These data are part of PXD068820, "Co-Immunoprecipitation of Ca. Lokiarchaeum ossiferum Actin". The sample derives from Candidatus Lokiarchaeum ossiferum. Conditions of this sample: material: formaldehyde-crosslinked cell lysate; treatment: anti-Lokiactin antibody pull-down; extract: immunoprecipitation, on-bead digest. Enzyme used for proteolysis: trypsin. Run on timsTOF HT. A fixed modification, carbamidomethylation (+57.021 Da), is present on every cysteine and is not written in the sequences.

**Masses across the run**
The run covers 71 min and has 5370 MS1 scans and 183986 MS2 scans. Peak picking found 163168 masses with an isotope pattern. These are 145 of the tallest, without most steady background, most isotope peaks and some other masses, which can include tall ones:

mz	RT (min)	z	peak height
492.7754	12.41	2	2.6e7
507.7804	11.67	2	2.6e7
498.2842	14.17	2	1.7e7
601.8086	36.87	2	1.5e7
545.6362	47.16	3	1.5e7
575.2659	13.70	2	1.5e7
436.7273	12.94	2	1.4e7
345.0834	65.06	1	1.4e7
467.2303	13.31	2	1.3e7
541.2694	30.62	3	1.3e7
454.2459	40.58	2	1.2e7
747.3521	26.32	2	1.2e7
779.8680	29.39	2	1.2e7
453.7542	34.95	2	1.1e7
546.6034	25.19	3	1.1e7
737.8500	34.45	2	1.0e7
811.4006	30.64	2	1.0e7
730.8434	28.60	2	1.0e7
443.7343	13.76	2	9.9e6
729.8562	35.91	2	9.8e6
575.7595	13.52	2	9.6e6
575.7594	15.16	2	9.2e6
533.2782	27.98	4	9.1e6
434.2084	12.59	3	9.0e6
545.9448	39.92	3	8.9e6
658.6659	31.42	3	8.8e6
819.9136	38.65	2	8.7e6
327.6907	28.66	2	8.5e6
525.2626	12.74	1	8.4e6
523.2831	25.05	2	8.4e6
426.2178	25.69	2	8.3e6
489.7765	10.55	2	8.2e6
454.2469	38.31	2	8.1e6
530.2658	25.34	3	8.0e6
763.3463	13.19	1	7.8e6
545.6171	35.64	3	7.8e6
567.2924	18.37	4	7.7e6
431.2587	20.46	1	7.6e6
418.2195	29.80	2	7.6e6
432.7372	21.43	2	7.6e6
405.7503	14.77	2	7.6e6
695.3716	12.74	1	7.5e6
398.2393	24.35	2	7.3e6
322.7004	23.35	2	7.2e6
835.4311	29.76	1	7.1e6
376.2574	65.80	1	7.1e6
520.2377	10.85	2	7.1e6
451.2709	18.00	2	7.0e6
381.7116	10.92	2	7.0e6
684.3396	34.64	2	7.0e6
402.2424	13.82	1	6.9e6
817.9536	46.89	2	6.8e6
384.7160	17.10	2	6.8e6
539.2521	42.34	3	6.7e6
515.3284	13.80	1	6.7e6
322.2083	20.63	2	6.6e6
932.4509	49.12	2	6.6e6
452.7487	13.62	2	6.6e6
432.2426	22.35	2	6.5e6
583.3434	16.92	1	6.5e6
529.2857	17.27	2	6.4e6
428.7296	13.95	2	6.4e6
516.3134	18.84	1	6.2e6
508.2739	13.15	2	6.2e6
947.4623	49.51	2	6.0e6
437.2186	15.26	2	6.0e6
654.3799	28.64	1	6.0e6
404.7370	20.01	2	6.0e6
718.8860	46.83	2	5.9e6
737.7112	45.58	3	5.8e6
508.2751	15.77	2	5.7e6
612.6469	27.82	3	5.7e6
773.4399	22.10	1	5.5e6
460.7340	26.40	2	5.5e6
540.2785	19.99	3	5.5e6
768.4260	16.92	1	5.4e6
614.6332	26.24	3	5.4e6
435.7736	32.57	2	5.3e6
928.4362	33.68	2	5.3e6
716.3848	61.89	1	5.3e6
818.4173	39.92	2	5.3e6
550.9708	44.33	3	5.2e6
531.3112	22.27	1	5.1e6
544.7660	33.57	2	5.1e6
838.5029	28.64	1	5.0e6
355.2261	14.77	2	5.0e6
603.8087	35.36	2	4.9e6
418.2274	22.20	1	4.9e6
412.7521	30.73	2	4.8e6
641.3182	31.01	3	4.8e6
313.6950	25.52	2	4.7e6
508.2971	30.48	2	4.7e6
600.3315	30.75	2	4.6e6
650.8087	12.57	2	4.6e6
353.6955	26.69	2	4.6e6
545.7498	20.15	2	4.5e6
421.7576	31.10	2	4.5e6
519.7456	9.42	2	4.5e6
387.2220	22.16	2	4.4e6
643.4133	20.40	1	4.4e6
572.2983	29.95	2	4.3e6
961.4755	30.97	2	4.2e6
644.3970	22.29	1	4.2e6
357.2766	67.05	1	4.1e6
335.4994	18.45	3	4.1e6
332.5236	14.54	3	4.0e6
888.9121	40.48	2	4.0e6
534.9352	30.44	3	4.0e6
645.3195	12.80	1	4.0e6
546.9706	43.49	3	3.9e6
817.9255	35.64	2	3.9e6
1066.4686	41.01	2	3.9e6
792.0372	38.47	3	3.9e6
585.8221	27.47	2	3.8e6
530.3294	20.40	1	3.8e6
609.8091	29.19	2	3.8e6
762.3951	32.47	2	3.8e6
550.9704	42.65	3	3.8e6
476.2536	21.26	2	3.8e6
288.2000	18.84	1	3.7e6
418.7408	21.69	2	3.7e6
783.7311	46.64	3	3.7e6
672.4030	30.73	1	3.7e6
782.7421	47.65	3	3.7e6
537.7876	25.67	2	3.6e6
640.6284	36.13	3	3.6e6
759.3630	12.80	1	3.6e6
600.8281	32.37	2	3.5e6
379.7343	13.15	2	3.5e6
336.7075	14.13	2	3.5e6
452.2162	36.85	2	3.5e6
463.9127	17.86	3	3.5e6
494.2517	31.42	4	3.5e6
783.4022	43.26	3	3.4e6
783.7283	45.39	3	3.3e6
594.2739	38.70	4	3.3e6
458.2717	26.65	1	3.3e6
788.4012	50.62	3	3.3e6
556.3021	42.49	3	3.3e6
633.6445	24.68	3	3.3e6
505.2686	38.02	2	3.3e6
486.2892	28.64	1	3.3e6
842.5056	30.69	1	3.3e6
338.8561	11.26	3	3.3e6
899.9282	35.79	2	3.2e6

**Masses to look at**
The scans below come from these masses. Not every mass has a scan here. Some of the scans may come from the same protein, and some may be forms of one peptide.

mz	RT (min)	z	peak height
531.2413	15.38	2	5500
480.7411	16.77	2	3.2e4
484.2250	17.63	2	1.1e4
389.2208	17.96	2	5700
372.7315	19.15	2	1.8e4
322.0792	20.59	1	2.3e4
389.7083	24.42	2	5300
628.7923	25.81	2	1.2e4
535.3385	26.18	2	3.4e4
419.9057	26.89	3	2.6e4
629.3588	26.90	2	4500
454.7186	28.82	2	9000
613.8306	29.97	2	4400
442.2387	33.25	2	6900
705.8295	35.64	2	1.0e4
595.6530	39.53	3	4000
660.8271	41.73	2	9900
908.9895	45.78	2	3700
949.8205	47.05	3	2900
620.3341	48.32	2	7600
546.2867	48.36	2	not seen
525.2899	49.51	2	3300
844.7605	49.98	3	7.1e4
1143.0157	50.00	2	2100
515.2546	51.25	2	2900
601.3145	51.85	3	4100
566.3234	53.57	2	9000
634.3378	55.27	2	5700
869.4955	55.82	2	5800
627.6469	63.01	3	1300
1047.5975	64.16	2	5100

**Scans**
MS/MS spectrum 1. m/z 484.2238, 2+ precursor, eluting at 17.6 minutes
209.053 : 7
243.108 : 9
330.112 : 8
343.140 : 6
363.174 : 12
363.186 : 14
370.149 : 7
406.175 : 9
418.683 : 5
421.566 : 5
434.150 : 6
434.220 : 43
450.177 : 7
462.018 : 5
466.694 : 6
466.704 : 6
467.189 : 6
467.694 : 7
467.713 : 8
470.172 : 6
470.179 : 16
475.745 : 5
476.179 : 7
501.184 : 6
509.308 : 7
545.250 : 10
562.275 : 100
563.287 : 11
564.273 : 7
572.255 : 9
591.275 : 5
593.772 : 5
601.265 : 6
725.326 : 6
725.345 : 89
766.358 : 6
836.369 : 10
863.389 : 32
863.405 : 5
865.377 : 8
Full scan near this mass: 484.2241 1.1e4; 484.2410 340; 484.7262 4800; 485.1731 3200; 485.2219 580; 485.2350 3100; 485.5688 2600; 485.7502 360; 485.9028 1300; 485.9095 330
Candidates: {"NQYQAMGR": "high"}
Source protein: Uncharacterized protein (NEF87_003302, A0ABY6HXE3)
Matched peaks: 562.275 -> y_5+, 725.345 -> y_6+, 434.220 -> y_4+, 363.186 -> y_3+, 363.174 -> y_6++, 836.369 -> y_7-NH3+, 545.250 -> y_5-NH3+, 406.175 -> b_3+, 243.108 -> b_2+, 418.683 -> y_7-NH3++

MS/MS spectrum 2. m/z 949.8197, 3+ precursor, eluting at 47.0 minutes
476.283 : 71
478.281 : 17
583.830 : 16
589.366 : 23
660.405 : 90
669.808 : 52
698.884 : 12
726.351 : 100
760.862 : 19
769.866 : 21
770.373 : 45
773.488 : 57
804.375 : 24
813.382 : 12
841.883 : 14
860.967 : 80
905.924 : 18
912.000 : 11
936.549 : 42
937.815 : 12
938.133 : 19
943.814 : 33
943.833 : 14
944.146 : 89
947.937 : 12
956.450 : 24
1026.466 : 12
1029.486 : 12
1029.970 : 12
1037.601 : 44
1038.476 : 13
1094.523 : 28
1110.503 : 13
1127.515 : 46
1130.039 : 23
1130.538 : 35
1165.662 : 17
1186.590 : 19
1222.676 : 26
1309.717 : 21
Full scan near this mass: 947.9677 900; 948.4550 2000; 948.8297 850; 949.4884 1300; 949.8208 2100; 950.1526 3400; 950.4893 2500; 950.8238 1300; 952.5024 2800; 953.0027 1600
Candidates: {"QAILHCSESTPNISSGQTYIAISTIR": "high"}
Source protein: Uncharacterized protein (NEF87_000840, A0ABY6HME3)
Matched peaks: 726.351 -> b_13++, 660.405 -> y_6+, 944.146 -> precursor-NH3+++, 860.967 -> y_16++, 476.283 -> y_4+, 773.488 -> y_7+, 669.808 -> b_12++, 1127.515 -> b_10+, 1037.601 -> y_9+, 936.549 -> y_8+, 1130.538 -> b_21++ isotope, 943.814 -> precursor-H2O+++, 1094.523 -> b_20++, 1222.676 -> y_11+, 956.450 -> b_18++, 804.375 -> b_15-H2O++, 589.366 -> y_5+, 1130.039 -> b_21++, 1309.717 -> y_12+, 769.866 -> b_14++, 1186.590 -> b_22++, 760.862 -> b_14-H2O++, 905.924 -> b_17++, 1165.662 -> y_10+, 841.883 -> b_16++, 813.382 -> b_15++, 1026.466 -> b_9+, 947.937 -> b_18-NH3++

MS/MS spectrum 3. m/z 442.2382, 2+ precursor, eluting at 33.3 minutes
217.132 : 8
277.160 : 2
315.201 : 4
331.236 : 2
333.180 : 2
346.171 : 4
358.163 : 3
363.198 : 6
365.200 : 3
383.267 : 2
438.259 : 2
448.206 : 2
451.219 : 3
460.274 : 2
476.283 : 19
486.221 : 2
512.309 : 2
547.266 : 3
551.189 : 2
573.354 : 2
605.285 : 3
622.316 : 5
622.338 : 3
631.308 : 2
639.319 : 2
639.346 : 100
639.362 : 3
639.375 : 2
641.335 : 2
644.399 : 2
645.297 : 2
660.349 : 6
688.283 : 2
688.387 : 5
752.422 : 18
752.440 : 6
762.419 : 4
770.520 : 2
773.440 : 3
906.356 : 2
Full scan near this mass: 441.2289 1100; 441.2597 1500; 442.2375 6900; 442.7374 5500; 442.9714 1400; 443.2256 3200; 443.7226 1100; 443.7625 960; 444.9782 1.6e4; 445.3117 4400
Candidates: {"MIYLSTR": "high"}
Source protein: Uncharacterized protein (NEF87_003302, A0ABY6HXE3)
Matched peaks: 639.346 -> y_5+, 476.283 -> y_4+, 752.422 -> y_6+, 363.198 -> y_3+, 622.316 -> y_5-NH3+, 346.171 -> y_3-NH3+

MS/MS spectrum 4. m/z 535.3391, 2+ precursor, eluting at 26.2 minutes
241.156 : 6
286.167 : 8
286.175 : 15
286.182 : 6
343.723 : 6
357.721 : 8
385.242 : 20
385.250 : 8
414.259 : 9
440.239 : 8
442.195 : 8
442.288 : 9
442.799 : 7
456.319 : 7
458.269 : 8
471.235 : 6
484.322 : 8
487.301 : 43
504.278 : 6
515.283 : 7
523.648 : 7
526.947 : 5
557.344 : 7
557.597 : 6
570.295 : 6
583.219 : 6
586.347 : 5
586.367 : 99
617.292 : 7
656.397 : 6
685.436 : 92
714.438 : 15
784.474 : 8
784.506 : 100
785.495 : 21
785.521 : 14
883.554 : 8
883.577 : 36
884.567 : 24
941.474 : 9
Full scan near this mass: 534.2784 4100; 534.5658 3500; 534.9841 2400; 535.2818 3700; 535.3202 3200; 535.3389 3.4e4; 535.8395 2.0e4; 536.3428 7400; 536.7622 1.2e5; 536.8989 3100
Candidates: {"SVVVVVSRPK": "high"}
Source protein: Uncharacterized protein (NEF87_003302, A0ABY6HXE3)
Matched peaks: 784.506 -> y_7+, 586.367 -> y_5+, 685.436 -> y_6+, 487.301 -> y_4+, 883.577 -> y_8+, 385.242 -> b_4+, 286.175 -> b_3+, 442.288 -> y_8++, 484.322 -> b_5+, 456.319 -> a_5+

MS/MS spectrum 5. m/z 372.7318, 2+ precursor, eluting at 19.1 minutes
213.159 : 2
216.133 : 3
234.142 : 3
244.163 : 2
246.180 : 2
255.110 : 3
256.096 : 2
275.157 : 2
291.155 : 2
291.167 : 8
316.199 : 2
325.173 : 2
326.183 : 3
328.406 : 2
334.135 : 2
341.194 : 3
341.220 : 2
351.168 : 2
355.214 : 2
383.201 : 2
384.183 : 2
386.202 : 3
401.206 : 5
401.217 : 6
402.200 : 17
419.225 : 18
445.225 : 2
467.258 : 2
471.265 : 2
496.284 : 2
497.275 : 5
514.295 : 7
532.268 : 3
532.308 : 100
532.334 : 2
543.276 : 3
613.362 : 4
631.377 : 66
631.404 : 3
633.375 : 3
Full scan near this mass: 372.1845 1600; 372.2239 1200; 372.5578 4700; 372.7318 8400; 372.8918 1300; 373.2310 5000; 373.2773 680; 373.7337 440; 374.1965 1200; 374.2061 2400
Candidates: {"IVIQGSK": "fairly high"}
Source protein: Lsm C-terminal domain-containing protein (NEF87_002180, A0ABY6HQV7)
Matched peaks: 532.308 -> y_5+, 631.377 -> y_6+, 419.225 -> y_4+, 402.200 -> y_4-NH3+, 291.167 -> y_3+, 514.295 -> y_5-H2O+, 401.217 -> y_4-H2O+, 613.362 -> y_6-H2O+, 386.202 -> internal IQGS, 234.142 -> y_2+, 216.133 -> y_2-H2O+, 213.159 -> b_2+, 341.220 -> internal VIQ

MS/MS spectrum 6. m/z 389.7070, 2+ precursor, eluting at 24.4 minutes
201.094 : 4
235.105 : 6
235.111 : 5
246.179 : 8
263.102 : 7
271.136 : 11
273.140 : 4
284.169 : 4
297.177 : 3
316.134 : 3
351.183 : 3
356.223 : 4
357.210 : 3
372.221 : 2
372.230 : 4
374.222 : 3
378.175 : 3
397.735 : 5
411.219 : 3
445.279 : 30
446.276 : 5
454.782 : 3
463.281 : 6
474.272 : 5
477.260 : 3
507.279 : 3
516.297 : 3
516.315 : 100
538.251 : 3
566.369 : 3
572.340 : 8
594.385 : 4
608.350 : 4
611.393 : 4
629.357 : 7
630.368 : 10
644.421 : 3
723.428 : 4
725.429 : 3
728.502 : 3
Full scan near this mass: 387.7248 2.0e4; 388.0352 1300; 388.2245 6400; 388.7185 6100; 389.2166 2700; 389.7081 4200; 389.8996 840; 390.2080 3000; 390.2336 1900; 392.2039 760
Candidates: {"DFAAQVK": "medium"}
Source protein: Uncharacterized protein (NEF87_002526, A0ABY6HRV2), if the peptide is right
Matched peaks: 516.315 -> y_5+, 445.279 -> y_4+, 246.179 -> y_2+, 263.102 -> b_2+, 235.105 -> a_2+, 316.134 -> b_3-H2O+, 357.210 -> y_3-NH3+

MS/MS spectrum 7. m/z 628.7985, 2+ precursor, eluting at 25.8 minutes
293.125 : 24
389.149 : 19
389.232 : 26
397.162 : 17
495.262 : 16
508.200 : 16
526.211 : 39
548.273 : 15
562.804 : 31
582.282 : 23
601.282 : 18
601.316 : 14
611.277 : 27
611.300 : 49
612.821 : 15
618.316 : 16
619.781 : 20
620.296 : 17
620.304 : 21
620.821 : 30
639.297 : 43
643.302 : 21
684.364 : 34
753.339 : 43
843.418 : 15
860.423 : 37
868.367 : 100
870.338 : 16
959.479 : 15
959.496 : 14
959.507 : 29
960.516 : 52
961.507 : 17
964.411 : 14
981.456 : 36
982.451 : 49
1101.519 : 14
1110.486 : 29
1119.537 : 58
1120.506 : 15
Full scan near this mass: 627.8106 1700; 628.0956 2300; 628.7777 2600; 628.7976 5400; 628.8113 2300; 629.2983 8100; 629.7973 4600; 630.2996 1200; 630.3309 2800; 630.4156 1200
Candidates: {"HCVEINDIEK": "high"}
Source protein: CorA-like Mg2+ transporter protein (NEF87_003177, A0ABY6HTP0)
Matched peaks: 868.367 -> b_7+, 1119.537 -> y_9+, 611.300 -> a_5+, 639.297 -> b_5+, 753.339 -> b_6+, 526.211 -> b_4+, 860.423 -> y_7+, 981.456 -> b_8+, 959.507 -> y_8+, 1110.486 -> b_9+, 389.232 -> y_3+, 389.149 -> internal CVE, 601.282 -> y_5-NH3+, 620.296 -> precursor-NH3++, 397.162 -> b_3+, 508.200 -> b_4-H2O+, 618.316 -> y_5+, 843.418 -> y_7-NH3+, 964.411 -> b_8-NH3+, 1101.519 -> y_9-H2O+

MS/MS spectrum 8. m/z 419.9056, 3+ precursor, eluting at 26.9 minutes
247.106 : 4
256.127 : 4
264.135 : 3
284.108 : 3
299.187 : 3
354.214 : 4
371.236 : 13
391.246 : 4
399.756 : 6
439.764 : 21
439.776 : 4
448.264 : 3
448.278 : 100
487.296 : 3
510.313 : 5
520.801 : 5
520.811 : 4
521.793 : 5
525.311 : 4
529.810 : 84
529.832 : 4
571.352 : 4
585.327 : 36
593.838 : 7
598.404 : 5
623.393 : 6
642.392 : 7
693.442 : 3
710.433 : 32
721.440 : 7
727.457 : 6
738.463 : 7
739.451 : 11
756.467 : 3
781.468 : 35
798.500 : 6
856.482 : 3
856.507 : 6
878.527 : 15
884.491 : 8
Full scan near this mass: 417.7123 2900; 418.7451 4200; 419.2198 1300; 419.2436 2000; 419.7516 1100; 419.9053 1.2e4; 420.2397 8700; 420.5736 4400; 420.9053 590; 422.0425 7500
Candidates: {"AQYPASIRPVR": "high"}
Source protein: F420-non-reducing hydrogenase vhc iron-sulfur subunit D (NEF87_004620, A0ABY6HY36)
Matched peaks: 448.278 -> y_8++, 529.810 -> y_9++, 585.327 -> y_10-NH3++, 781.468 -> y_7-NH3+, 710.433 -> y_6-NH3+, 439.764 -> y_8-NH3++, 878.527 -> y_8-NH3+, 371.236 -> y_3+, 593.838 -> y_10++, 399.756 -> y_7++, 623.393 -> y_5-NH3+, 727.457 -> y_6+, 798.500 -> y_7+, 520.801 -> y_9-H2O++, 510.313 -> y_4-NH3+, 525.311 -> internal PASIR, 256.127 -> internal PAS, 354.214 -> y_3-NH3+, 299.187 -> y_8+++

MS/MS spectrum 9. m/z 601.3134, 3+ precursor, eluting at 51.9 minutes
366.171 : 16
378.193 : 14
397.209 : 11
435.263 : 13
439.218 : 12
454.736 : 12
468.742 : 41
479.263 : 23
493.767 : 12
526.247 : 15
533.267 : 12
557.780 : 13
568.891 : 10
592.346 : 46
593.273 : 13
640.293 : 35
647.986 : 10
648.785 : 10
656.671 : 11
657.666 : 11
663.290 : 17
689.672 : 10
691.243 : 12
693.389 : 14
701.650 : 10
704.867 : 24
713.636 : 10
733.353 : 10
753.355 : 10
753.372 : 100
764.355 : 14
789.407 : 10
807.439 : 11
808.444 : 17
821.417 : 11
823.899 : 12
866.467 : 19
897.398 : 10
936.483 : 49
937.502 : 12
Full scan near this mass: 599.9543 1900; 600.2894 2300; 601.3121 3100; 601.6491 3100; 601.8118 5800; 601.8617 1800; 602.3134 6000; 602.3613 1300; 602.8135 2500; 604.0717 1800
Candidates: {"DIHILTNEILNESYK": "high"}
Source protein: GTP-binding protein (NEF87_004439, A0ABY6I008)
Matched peaks: 753.372 -> y_6+, 936.483 -> b_8+, 592.346 -> b_5+, 468.742 -> b_8++, 640.293 -> y_5+, 479.263 -> b_4+, 866.467 -> y_7+, 366.171 -> b_3+, 526.247 -> y_4+, 693.389 -> b_6+, 397.209 -> y_3+, 807.439 -> b_7+

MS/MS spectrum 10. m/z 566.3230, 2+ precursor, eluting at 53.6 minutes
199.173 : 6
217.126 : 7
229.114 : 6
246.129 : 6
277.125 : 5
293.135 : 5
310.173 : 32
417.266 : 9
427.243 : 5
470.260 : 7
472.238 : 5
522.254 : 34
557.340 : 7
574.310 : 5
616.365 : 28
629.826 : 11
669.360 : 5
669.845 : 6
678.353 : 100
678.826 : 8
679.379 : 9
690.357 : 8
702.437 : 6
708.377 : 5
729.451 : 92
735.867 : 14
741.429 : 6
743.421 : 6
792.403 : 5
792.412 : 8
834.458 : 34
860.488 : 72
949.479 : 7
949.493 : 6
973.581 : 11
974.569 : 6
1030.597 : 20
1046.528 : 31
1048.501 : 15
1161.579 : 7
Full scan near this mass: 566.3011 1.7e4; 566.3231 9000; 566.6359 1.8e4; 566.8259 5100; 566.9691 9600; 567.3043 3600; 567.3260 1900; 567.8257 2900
Candidates: {"TGLMLNLLEK": "high"}
Source protein: DZANK-type domain-containing protein (NEF87_003832, A0ABY6HXH1)
Matched peaks: 729.451 -> y_6+, 860.488 -> y_7+, 616.365 -> y_5+, 1030.597 -> y_9+, 973.581 -> y_8+, 470.260 -> internal NLLE, 743.421 -> b_7+

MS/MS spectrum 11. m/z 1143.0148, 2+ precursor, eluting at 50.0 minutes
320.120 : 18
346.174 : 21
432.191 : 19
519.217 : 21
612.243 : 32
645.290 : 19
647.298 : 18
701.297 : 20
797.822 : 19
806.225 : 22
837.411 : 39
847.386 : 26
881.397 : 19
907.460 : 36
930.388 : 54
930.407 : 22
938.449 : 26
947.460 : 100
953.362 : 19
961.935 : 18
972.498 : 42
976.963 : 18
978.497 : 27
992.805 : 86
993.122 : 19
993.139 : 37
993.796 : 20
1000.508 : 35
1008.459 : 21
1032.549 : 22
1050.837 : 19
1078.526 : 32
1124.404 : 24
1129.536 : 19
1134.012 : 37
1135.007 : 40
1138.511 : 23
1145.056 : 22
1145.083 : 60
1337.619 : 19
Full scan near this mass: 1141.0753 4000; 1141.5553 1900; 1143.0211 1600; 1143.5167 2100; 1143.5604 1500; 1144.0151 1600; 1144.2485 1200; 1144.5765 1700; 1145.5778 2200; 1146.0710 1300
Candidates: {"SSNMVQATESLDLNFDSSDPK": "low"}
Source protein: Uncharacterized protein (NEF87_000840, A0ABY6HME3), if the peptide is right
Matched peaks: 1134.012 -> precursor-H2O++, 930.407 -> b_9-H2O+, 519.217 -> b_5+, 701.297 -> b_7-NH3+, 1337.619 -> y_12+

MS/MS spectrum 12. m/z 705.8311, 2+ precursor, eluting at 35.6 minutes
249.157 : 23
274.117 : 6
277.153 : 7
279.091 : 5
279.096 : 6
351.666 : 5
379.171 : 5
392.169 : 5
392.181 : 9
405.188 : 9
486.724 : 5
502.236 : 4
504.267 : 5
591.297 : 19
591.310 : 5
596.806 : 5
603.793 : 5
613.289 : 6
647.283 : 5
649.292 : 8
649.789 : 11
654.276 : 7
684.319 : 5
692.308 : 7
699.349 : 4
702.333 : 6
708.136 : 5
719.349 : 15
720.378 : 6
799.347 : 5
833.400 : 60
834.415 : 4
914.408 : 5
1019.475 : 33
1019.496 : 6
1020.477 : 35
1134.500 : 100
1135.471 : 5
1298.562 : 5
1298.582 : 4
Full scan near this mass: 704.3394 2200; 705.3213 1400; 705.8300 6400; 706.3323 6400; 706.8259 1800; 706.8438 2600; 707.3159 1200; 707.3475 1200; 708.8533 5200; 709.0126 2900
Candidates: {"LYDWNQSVEEK": "high"}
Source protein: formate--tetrahydrofolate ligase (NEF87_001147, A0ABY6HPN8)
Matched peaks: 1134.500 -> y_9+, 833.400 -> y_7+, 1020.477 -> y_8+ isotope, 1019.475 -> y_8+, 249.157 -> a_2+, 591.297 -> y_5+, 719.349 -> y_6+, 649.789 -> y_10++ isotope, 392.181 -> b_3+, 649.292 -> y_10++, 277.153 -> b_2+, 692.308 -> b_5+, 702.333 -> y_6-NH3+, 279.096 -> internal YD, 504.267 -> y_4+, 351.666 -> y_6-NH3++

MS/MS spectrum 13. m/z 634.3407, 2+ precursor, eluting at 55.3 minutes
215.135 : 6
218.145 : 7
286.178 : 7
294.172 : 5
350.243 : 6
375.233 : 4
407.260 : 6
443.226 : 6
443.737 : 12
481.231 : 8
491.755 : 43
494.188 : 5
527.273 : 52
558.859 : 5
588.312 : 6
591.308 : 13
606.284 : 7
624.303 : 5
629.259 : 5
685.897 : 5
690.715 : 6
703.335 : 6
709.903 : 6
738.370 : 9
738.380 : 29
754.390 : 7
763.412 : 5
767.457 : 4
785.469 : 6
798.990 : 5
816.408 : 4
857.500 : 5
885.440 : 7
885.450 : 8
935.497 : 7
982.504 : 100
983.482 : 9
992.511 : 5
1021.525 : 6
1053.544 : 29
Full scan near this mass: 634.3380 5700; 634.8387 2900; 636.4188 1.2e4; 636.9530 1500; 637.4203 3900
Candidates: {"TLAPFFTDLSR": "high"}
Source protein: CorA-like Mg2+ transporter protein (NEF87_003177, A0ABY6HTP0)
Matched peaks: 982.504 -> y_8+, 527.273 -> y_9++, 491.755 -> y_8++, 738.380 -> y_6+, 1053.544 -> y_9+, 591.308 -> y_5+, 885.450 -> y_7+, 286.178 -> b_3+, 443.226 -> y_7++, 215.135 -> b_2+, 375.233 -> y_3+

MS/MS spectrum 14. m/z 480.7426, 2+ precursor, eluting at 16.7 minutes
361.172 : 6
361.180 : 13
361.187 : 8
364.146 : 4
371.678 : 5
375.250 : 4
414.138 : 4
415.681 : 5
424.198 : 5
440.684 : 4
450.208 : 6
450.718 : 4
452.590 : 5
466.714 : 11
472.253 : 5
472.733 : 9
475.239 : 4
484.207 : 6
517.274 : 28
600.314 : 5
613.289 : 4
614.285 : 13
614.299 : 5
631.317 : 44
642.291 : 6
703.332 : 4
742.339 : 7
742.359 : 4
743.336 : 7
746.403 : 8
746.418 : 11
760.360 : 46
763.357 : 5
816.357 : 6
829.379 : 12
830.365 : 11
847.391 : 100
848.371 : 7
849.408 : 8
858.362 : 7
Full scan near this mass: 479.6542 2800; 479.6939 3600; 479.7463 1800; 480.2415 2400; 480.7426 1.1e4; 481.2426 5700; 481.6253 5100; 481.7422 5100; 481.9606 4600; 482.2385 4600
Candidates: {"ISENGVEGR": "high"}
Source protein: Lsm C-terminal domain-containing protein (NEF87_002180, A0ABY6HQV7)
Matched peaks: 847.391 -> y_8+, 760.360 -> y_7+, 631.317 -> y_6+, 517.274 -> y_5+, 361.180 -> y_3+, 614.285 -> y_6-NH3+, 829.379 -> y_8-H2O+, 830.365 -> y_8-NH3+, 743.336 -> y_7-NH3+, 484.207 -> b_5-NH3+, 371.678 -> y_7-H2O++, 424.198 -> y_8++

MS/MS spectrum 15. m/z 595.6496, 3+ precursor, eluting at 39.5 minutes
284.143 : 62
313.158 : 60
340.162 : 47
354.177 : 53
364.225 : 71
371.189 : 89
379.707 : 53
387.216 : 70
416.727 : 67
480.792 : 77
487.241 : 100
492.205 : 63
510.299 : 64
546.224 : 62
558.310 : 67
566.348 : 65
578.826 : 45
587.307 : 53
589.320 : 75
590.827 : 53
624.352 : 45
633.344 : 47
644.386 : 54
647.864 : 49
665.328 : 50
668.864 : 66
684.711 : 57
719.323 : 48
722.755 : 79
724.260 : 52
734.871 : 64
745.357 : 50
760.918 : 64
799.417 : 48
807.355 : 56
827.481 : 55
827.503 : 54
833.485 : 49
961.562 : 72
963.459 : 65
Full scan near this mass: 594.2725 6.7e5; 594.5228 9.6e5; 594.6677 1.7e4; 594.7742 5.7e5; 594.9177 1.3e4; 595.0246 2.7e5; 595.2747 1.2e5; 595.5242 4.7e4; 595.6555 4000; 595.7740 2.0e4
Candidates: {"AYQEIYGPGQIPAHLK": "low"}
Source protein: Uncharacterized protein (NEF87_003653, A0ABY6HV25), if the peptide is right
Matched peaks: 480.792 -> y_9++, 492.205 -> b_4+, 807.355 -> b_7-H2O+, 590.827 -> y_11++

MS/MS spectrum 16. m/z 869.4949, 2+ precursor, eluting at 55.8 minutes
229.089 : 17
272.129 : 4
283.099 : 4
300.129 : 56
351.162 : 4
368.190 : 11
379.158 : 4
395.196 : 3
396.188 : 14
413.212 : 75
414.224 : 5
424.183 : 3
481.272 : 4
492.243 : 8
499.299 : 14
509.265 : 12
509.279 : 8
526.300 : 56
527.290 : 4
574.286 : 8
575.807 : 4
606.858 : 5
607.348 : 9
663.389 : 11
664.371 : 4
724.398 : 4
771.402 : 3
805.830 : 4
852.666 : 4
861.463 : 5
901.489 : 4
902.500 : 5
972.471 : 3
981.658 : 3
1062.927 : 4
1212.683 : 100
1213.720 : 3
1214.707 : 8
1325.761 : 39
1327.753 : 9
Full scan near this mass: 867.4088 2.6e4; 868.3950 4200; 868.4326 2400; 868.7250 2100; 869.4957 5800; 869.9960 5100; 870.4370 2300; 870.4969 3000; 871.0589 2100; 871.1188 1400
Candidates: {"NNAILPTLTLINSPEK": "fairly high"}
Source protein: Uncharacterized protein (NEF87_003302, A0ABY6HXE3)
Matched peaks: 1212.683 -> y_11+, 413.212 -> b_4+, 300.129 -> b_3+, 526.300 -> b_5+, 1325.761 -> y_12+, 229.089 -> b_2+, 396.188 -> b_4-NH3+, 509.265 -> b_5-NH3+, 663.389 -> y_12++, 574.286 -> y_5+, 724.398 -> b_7+, 283.099 -> b_3-NH3+, 901.489 -> y_8+, 395.196 -> b_4-H2O+

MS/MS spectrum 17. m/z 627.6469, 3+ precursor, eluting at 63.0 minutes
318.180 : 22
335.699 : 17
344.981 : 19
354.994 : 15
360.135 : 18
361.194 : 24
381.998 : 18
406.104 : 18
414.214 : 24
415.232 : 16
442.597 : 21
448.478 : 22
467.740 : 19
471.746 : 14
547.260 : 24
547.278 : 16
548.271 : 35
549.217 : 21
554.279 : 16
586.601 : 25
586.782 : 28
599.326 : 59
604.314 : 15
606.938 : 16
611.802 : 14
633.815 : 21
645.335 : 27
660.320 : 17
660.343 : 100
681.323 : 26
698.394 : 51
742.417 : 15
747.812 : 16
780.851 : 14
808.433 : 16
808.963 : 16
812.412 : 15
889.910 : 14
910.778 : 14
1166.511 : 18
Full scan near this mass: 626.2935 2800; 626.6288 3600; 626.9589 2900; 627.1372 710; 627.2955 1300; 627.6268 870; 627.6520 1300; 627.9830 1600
Candidates: {"NRVQTVFDNFLADWR": "fairly high"}
Source protein: Lsm C-terminal domain-containing protein (NEF87_002180, A0ABY6HQV7)
Matched peaks: 660.343 -> y_5+, 599.326 -> b_5+, 698.394 -> b_6+, 547.260 -> y_4+, 361.194 -> y_2+, 1166.511 -> y_9-NH3+, 471.746 -> b_8-H2O++

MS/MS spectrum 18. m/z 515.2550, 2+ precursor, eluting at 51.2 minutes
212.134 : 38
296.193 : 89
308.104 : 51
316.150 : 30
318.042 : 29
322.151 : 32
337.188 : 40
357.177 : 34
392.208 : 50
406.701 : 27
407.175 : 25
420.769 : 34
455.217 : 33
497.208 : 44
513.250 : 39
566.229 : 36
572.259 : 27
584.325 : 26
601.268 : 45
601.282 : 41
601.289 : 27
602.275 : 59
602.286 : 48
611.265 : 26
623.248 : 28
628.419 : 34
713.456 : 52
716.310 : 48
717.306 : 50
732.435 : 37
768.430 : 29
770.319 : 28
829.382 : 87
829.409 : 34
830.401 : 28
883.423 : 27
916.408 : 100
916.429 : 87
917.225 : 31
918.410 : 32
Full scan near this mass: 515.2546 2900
Candidates: {"ISLDFCFK": "fairly high"}
Source protein: formate--tetrahydrofolate ligase (NEF87_001147, A0ABY6HPN8)
Matched peaks: 296.193 -> b_3-H2O+, 916.429 -> y_7+, 829.382 -> y_6+, 716.310 -> y_5+, 601.282 -> y_4+, 316.150 -> internal SLD

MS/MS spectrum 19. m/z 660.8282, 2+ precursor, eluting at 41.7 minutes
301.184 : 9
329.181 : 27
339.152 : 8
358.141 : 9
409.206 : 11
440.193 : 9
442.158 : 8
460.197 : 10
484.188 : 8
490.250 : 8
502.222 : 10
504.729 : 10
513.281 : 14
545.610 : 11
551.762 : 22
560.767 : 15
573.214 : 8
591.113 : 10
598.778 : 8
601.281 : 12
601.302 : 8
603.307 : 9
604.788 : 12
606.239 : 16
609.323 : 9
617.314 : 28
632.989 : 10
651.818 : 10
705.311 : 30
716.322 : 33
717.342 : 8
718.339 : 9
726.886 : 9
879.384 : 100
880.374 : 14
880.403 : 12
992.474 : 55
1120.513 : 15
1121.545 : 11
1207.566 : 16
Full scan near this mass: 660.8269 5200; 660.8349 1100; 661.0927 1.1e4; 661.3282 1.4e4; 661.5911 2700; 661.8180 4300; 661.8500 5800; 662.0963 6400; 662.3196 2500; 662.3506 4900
Candidates: {"LSQIYDFGYSK": "high"}
Source protein: Uncharacterized protein (NEF87_002526, A0ABY6HRV2)
Matched peaks: 879.384 -> y_7+, 992.474 -> y_8+, 716.322 -> y_6+, 329.181 -> b_3+, 551.762 -> y_9-H2O++, 1207.566 -> y_10+, 1120.513 -> y_9+, 560.767 -> y_9++, 651.818 -> precursor-H2O++, 440.193 -> y_7++, 301.184 -> a_3+, 601.302 -> y_5+

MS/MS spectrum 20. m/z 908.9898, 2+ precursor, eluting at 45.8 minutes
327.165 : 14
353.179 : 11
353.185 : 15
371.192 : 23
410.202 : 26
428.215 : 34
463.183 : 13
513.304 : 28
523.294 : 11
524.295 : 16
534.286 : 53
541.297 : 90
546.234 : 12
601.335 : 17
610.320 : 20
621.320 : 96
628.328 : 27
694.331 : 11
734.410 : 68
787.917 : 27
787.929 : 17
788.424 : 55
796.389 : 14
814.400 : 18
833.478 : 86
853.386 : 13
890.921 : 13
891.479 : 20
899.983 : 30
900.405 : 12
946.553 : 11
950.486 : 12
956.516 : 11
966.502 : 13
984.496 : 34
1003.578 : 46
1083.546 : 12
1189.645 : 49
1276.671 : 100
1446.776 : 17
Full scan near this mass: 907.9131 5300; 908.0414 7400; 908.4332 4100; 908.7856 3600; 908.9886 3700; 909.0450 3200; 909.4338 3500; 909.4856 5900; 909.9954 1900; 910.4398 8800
Candidates: {"ELQGLSGEGIVLSGSGVSK": "high"}
Source protein: Uncharacterized protein (NEF87_003653, A0ABY6HV25)
Matched peaks: 1276.671 -> y_14+, 621.320 -> y_7+, 541.297 -> b_5+, 833.478 -> y_9+, 734.410 -> y_8+, 534.286 -> y_6+, 1189.645 -> y_13+, 1003.578 -> y_11+, 984.496 -> b_10+, 428.215 -> b_4+, 899.983 -> precursor-H2O++, 513.304 -> a_5+, 628.328 -> b_6+, 787.917 -> y_17++, 410.202 -> b_4-H2O+, 371.192 -> b_3+, 610.320 -> b_6-H2O+, 814.400 -> b_8+, 1446.776 -> y_16+, 796.389 -> b_8-H2O+, 523.294 -> b_5-H2O+, 946.553 -> y_10+, 353.179 -> b_3-H2O+

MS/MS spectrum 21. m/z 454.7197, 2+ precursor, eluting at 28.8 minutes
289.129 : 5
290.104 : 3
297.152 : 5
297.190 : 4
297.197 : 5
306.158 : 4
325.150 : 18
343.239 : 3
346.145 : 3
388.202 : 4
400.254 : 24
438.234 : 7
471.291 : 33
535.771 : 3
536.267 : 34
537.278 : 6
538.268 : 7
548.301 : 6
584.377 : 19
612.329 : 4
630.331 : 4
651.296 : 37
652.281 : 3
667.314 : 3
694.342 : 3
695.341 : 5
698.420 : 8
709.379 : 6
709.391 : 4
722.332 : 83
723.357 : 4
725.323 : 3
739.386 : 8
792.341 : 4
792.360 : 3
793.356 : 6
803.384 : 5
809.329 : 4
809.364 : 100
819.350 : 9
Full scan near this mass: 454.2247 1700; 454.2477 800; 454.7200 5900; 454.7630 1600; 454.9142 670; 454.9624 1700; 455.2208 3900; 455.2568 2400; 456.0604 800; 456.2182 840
Candidates: {"VSADMVMR": "high"}
Source protein: F420-non-reducing hydrogenase vhc iron-sulfur subunit D (NEF87_004620, A0ABY6HY36)
Matched peaks: 809.364 -> y_7+, 722.332 -> y_6+, 651.296 -> y_5+, 536.267 -> y_4+, 289.129 -> y_2-NH3+, 388.202 -> y_3-NH3+, 306.158 -> y_2+, 792.341 -> y_7-NH3+, 346.145 -> internal DMV

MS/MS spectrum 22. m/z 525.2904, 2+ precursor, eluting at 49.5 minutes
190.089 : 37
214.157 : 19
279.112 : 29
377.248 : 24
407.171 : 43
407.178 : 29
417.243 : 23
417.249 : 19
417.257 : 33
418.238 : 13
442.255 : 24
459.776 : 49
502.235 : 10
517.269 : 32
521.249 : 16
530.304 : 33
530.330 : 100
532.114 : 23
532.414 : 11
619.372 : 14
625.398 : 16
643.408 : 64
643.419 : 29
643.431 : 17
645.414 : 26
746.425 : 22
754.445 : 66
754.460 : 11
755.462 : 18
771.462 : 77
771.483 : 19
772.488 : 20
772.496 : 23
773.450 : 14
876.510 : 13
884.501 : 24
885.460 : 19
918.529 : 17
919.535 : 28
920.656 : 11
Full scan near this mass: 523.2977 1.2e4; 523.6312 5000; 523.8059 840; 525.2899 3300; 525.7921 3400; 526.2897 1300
Candidates: {"MFQILIER": "high"}
Source protein: Uncharacterized protein (NEF87_003302, A0ABY6HXE3)
Matched peaks: 530.330 -> y_4+, 771.462 -> y_6+, 754.445 -> y_6-NH3+, 459.776 -> y_7++, 407.178 -> b_3+, 643.419 -> y_5+, 279.112 -> b_2+, 417.243 -> y_3+, 746.425 -> b_6+, 918.529 -> y_7+, 625.398 -> y_5-H2O+

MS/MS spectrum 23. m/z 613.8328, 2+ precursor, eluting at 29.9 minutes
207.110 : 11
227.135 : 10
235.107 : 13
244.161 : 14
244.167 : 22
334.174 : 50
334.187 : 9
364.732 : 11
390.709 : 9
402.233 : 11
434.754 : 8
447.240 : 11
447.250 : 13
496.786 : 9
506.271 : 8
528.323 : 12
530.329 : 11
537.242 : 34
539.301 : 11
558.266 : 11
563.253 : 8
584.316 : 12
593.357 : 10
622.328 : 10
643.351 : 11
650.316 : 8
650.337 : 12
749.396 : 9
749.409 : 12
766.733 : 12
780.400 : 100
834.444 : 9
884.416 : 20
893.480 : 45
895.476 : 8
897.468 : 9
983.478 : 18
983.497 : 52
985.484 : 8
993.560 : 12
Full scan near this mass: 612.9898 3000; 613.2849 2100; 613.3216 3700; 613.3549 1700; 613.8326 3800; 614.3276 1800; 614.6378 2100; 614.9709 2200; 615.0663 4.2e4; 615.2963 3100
Candidates: {"SFVIHDQGVPK": "high"}
Source protein: Uncharacterized protein (NEF87_000840, A0ABY6HME3)
Matched peaks: 780.400 -> y_7+, 983.497 -> b_9+, 334.174 -> b_3+, 893.480 -> y_8+, 244.167 -> y_2+, 884.416 -> b_8+, 235.107 -> b_2+, 447.250 -> y_8++, 584.316 -> b_5+, 528.323 -> y_5+, 207.110 -> a_2+, 643.351 -> y_6+, 227.135 -> y_2-NH3+, 390.709 -> y_7++, 496.786 -> y_9++

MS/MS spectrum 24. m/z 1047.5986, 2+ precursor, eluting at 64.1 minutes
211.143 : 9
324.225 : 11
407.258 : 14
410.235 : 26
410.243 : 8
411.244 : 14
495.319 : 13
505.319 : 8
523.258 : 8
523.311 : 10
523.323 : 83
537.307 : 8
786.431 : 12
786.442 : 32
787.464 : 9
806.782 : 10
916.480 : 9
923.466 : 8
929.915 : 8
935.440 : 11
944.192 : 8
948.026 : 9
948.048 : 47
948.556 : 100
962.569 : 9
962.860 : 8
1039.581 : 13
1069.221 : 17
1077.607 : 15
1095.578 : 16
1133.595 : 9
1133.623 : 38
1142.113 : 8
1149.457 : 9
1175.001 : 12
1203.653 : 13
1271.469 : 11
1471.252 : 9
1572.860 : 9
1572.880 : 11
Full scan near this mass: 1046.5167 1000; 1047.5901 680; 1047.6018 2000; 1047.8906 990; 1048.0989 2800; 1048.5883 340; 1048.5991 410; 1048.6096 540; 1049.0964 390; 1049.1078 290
Candidates: {"AQPLLPVEIGPTTQIFLEK": "low"}
Source protein: Uncharacterized protein (NEF87_000840, A0ABY6HME3), if the peptide is right
Matched peaks: 948.556 -> y_17++ isotope, 523.323 -> b_5+, 948.048 -> y_17++, 1133.623 -> y_10+, 786.442 -> y_14++, 410.243 -> b_4+, 505.319 -> b_5-H2O+

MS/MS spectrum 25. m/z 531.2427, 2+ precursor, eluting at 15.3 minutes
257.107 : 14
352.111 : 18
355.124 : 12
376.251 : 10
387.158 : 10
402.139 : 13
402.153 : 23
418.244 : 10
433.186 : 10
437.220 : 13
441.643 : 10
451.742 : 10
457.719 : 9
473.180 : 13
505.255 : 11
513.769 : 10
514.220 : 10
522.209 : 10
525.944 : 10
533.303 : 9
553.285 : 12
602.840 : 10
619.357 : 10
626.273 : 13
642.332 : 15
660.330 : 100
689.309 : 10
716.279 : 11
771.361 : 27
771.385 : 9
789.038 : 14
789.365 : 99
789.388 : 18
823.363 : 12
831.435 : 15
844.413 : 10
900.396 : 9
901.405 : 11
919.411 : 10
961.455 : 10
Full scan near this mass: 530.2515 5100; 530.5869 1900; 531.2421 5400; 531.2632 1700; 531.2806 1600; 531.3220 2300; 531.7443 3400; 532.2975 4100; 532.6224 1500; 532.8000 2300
Candidates: {"[Acetyl]-TEEENAAQK": "fairly high"}
Source protein: DZANK-type domain-containing protein (NEF87_003832, A0ABY6HXH1)
Matched peaks: 660.330 -> y_6+, 789.365 -> y_7+, 771.361 -> y_7-H2O+, 402.153 -> b_3+, 642.332 -> y_6-H2O+, 901.405 -> y_8-NH3+, 716.279 -> b_6+, 900.396 -> y_8-H2O+

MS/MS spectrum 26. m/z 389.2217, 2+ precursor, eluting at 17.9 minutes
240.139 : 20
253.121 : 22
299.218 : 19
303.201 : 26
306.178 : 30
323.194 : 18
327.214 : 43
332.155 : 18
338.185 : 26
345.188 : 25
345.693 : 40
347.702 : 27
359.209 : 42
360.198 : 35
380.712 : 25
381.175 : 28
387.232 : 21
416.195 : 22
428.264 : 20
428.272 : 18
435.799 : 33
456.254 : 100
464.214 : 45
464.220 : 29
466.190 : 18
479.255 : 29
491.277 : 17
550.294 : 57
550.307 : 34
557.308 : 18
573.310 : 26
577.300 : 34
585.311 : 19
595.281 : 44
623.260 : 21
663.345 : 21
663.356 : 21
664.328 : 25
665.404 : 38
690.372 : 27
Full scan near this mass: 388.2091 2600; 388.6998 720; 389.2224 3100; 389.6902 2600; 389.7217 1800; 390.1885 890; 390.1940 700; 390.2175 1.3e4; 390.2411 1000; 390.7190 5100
Candidates: no confident match

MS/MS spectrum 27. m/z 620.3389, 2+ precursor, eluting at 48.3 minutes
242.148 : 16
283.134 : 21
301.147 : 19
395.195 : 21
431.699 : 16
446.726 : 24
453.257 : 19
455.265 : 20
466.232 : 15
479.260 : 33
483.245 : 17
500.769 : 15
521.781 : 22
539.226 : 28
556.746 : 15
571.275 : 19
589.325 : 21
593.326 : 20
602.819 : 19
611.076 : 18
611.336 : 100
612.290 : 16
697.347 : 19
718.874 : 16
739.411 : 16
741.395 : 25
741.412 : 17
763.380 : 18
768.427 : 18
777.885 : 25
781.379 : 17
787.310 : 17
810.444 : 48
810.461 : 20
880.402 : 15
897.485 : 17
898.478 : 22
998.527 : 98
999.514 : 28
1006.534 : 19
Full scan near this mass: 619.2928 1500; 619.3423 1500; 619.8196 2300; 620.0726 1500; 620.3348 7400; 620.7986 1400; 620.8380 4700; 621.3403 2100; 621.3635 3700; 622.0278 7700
Candidates: {"QITSAFINFAK": "fairly high"}
Source protein: DZANK-type domain-containing protein (NEF87_003832, A0ABY6HXH1)
Matched peaks: 611.336 -> precursor-H2O++, 998.527 -> y_9+, 810.444 -> y_7+, 479.260 -> y_4+, 897.485 -> y_8+, 739.411 -> y_6+, 242.148 -> b_2+

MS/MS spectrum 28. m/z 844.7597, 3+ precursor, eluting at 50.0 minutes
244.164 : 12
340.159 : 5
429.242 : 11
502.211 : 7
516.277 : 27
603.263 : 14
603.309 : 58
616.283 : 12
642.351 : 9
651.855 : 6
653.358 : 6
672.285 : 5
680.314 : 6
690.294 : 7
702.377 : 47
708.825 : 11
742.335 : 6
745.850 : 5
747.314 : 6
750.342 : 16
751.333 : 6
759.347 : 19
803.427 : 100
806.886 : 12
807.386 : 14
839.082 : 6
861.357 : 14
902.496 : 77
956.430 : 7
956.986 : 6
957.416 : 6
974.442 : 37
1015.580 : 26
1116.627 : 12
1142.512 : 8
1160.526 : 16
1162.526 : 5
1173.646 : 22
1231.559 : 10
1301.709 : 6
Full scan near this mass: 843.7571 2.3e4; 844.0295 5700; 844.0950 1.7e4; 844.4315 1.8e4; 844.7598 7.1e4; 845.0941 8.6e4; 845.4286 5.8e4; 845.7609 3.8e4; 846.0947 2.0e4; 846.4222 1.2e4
Candidates: {"IQKDM[Oxidation]NNNWDKINNSVLNLN[Deamidated]K": "very low", "IQKDM[Oxidation]NNNWDKINNSVLN[Deamidated]LNK": "very low", "IQKDM[Oxidation]NNNWDKINN[Deamidated]SVLNLNK": "very low"}
Positional isomers that this scan does not fully resolve.
Source protein: Uncharacterized protein (NEF87_003653, A0ABY6HV25), if the peptide is right
Matched peaks (first sequence): 902.496 -> y_8+, 974.442 -> b_8+, 750.342 -> b_12-NH3++, 1160.526 -> b_9+, 807.386 -> b_13-NH3++, 806.886 -> b_13-H2O++, 1142.512 -> b_9-H2O+, 956.430 -> b_8-H2O+, 839.082 -> precursor-NH3+++, 957.416 -> b_8-NH3+

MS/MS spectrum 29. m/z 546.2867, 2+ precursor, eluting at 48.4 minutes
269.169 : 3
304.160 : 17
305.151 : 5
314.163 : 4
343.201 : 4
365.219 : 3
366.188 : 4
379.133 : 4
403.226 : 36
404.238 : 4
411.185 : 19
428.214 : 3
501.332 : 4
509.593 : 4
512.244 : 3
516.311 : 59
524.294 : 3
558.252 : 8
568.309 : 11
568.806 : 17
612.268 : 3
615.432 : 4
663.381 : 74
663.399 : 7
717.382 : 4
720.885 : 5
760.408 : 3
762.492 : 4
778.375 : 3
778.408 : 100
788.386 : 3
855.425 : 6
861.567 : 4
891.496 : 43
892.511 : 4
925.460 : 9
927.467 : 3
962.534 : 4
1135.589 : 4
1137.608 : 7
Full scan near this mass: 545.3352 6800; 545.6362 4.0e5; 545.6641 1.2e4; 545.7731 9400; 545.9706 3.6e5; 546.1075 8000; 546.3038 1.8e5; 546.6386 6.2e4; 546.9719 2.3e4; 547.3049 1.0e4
Candidates: {"EALDFLVER": "high"}
Source protein: Uncharacterized protein (NEF87_000840, A0ABY6HME3)
Matched peaks: 778.408 -> y_6+, 663.381 -> y_5+, 516.311 -> y_4+, 891.496 -> y_7+, 403.226 -> y_3+, 411.185 -> b_4-H2O+, 304.160 -> y_2+, 558.252 -> b_5-H2O+, 962.534 -> y_8+, 760.408 -> y_6-H2O+

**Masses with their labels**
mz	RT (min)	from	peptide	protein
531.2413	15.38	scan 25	[Acetyl]-TEEENAAQK	DZANK-type domain-containing protein (A0ABY6HXH1)
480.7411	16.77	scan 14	ISENGVEGR	Lsm C-terminal domain-containing protein (A0ABY6HQV7)
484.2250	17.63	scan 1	NQYQAMGR	Uncharacterized protein (A0ABY6HXE3)
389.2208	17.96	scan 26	unknown	-
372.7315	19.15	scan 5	IVIQGSK	Lsm C-terminal domain-containing protein (A0ABY6HQV7)
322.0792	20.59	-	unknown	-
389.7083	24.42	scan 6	DFAAQVK (uncertain)	Uncharacterized protein (A0ABY6HRV2), if the peptide is right
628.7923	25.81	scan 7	HCVEINDIEK	CorA-like Mg2+ transporter protein (A0ABY6HTP0)
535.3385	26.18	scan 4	SVVVVVSRPK	Uncharacterized protein (A0ABY6HXE3)
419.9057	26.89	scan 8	AQYPASIRPVR	F420-non-reducing hydrogenase vhc iron-sulfur subunit D (A0ABY6HY36)
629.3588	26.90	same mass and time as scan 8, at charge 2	AQYPASIRPVR	F420-non-reducing hydrogenase vhc iron-sulfur subunit D (A0ABY6HY36)
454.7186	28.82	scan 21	VSADMVMR	F420-non-reducing hydrogenase vhc iron-sulfur subunit D (A0ABY6HY36)
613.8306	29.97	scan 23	SFVIHDQGVPK	Uncharacterized protein (A0ABY6HME3)
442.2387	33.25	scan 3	MIYLSTR	Uncharacterized protein (A0ABY6HXE3)
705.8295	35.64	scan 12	LYDWNQSVEEK	formate--tetrahydrofolate ligase (A0ABY6HPN8)
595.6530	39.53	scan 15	AYQEIYGPGQIPAHLK (uncertain)	Uncharacterized protein (A0ABY6HV25), if the peptide is right
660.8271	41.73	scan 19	LSQIYDFGYSK	Uncharacterized protein (A0ABY6HRV2)
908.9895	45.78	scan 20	ELQGLSGEGIVLSGSGVSK	Uncharacterized protein (A0ABY6HV25)
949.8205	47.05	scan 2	QAILHCSESTPNISSGQTYIAISTIR	Uncharacterized protein (A0ABY6HME3)
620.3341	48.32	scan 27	QITSAFINFAK	DZANK-type domain-containing protein (A0ABY6HXH1)
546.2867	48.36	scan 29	EALDFLVER	Uncharacterized protein (A0ABY6HME3)
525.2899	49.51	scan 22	MFQILIER	Uncharacterized protein (A0ABY6HXE3)
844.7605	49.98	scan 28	IQKDM[Oxidation]NNNWDKINNSVLNLN[Deamidated]K (only a guess)	Uncharacterized protein (A0ABY6HV25), if the peptide is right
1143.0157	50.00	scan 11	SSNMVQATESLDLNFDSSDPK (uncertain)	Uncharacterized protein (A0ABY6HME3), if the peptide is right
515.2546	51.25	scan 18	ISLDFCFK	formate--tetrahydrofolate ligase (A0ABY6HPN8)
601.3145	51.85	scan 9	DIHILTNEILNESYK	GTP-binding protein (A0ABY6I008)
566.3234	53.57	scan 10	TGLMLNLLEK	DZANK-type domain-containing protein (A0ABY6HXH1)
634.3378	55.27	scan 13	TLAPFFTDLSR	CorA-like Mg2+ transporter protein (A0ABY6HTP0)
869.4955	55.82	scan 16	NNAILPTLTLINSPEK	Uncharacterized protein (A0ABY6HXE3)
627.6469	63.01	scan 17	NRVQTVFDNFLADWR	Lsm C-terminal domain-containing protein (A0ABY6HQV7)
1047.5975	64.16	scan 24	AQPLLPVEIGPTTQIFLEK (uncertain)	Uncharacterized protein (A0ABY6HME3), if the peptide is right

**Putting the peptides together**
- Scans 1, 3, 4, 16 and 22: 5 peptides of Uncharacterized protein (NEF87_003302, A0ABY6HXE3). These scans cover residues 1-7, 84-91, 118-133, 136-145 and 155-162 of its 232 residues.
- Scans 2, 23 and 29: 3 peptides of Uncharacterized protein (NEF87_000840, A0ABY6HME3). These scans cover residues 12-37, 255-265 and 434-442 of its 462 residues. Scans 11 and 24 may belong here too.
- Scans 5, 14 and 17: 3 peptides of Lsm C-terminal domain-containing protein (NEF87_002180, A0ABY6HQV7). These scans cover residues 64-70, 116-124 and 129-143 of its 148 residues.
- Scans 7 and 13: 2 peptides of CorA-like Mg2+ transporter protein (NEF87_003177, A0ABY6HTP0). These scans cover residues 310-320 and 332-341 of its 442 residues.
- Scans 8 and 21: 2 peptides of F420-non-reducing hydrogenase vhc iron-sulfur subunit D (NEF87_004620, A0ABY6HY36). These scans cover residues 7-17 and 24-31 of its 44 residues.
- Scans 10, 25 and 27: 3 peptides of DZANK-type domain-containing protein (NEF87_003832, A0ABY6HXH1). These scans cover residues 2-10, 160-169 and 243-253 of its 358 residues.
- Scans 12 and 18: 2 peptides of formate--tetrahydrofolate ligase (NEF87_001147, A0ABY6HPN8). These scans cover residues 40-47 and 437-447 of its 556 residues.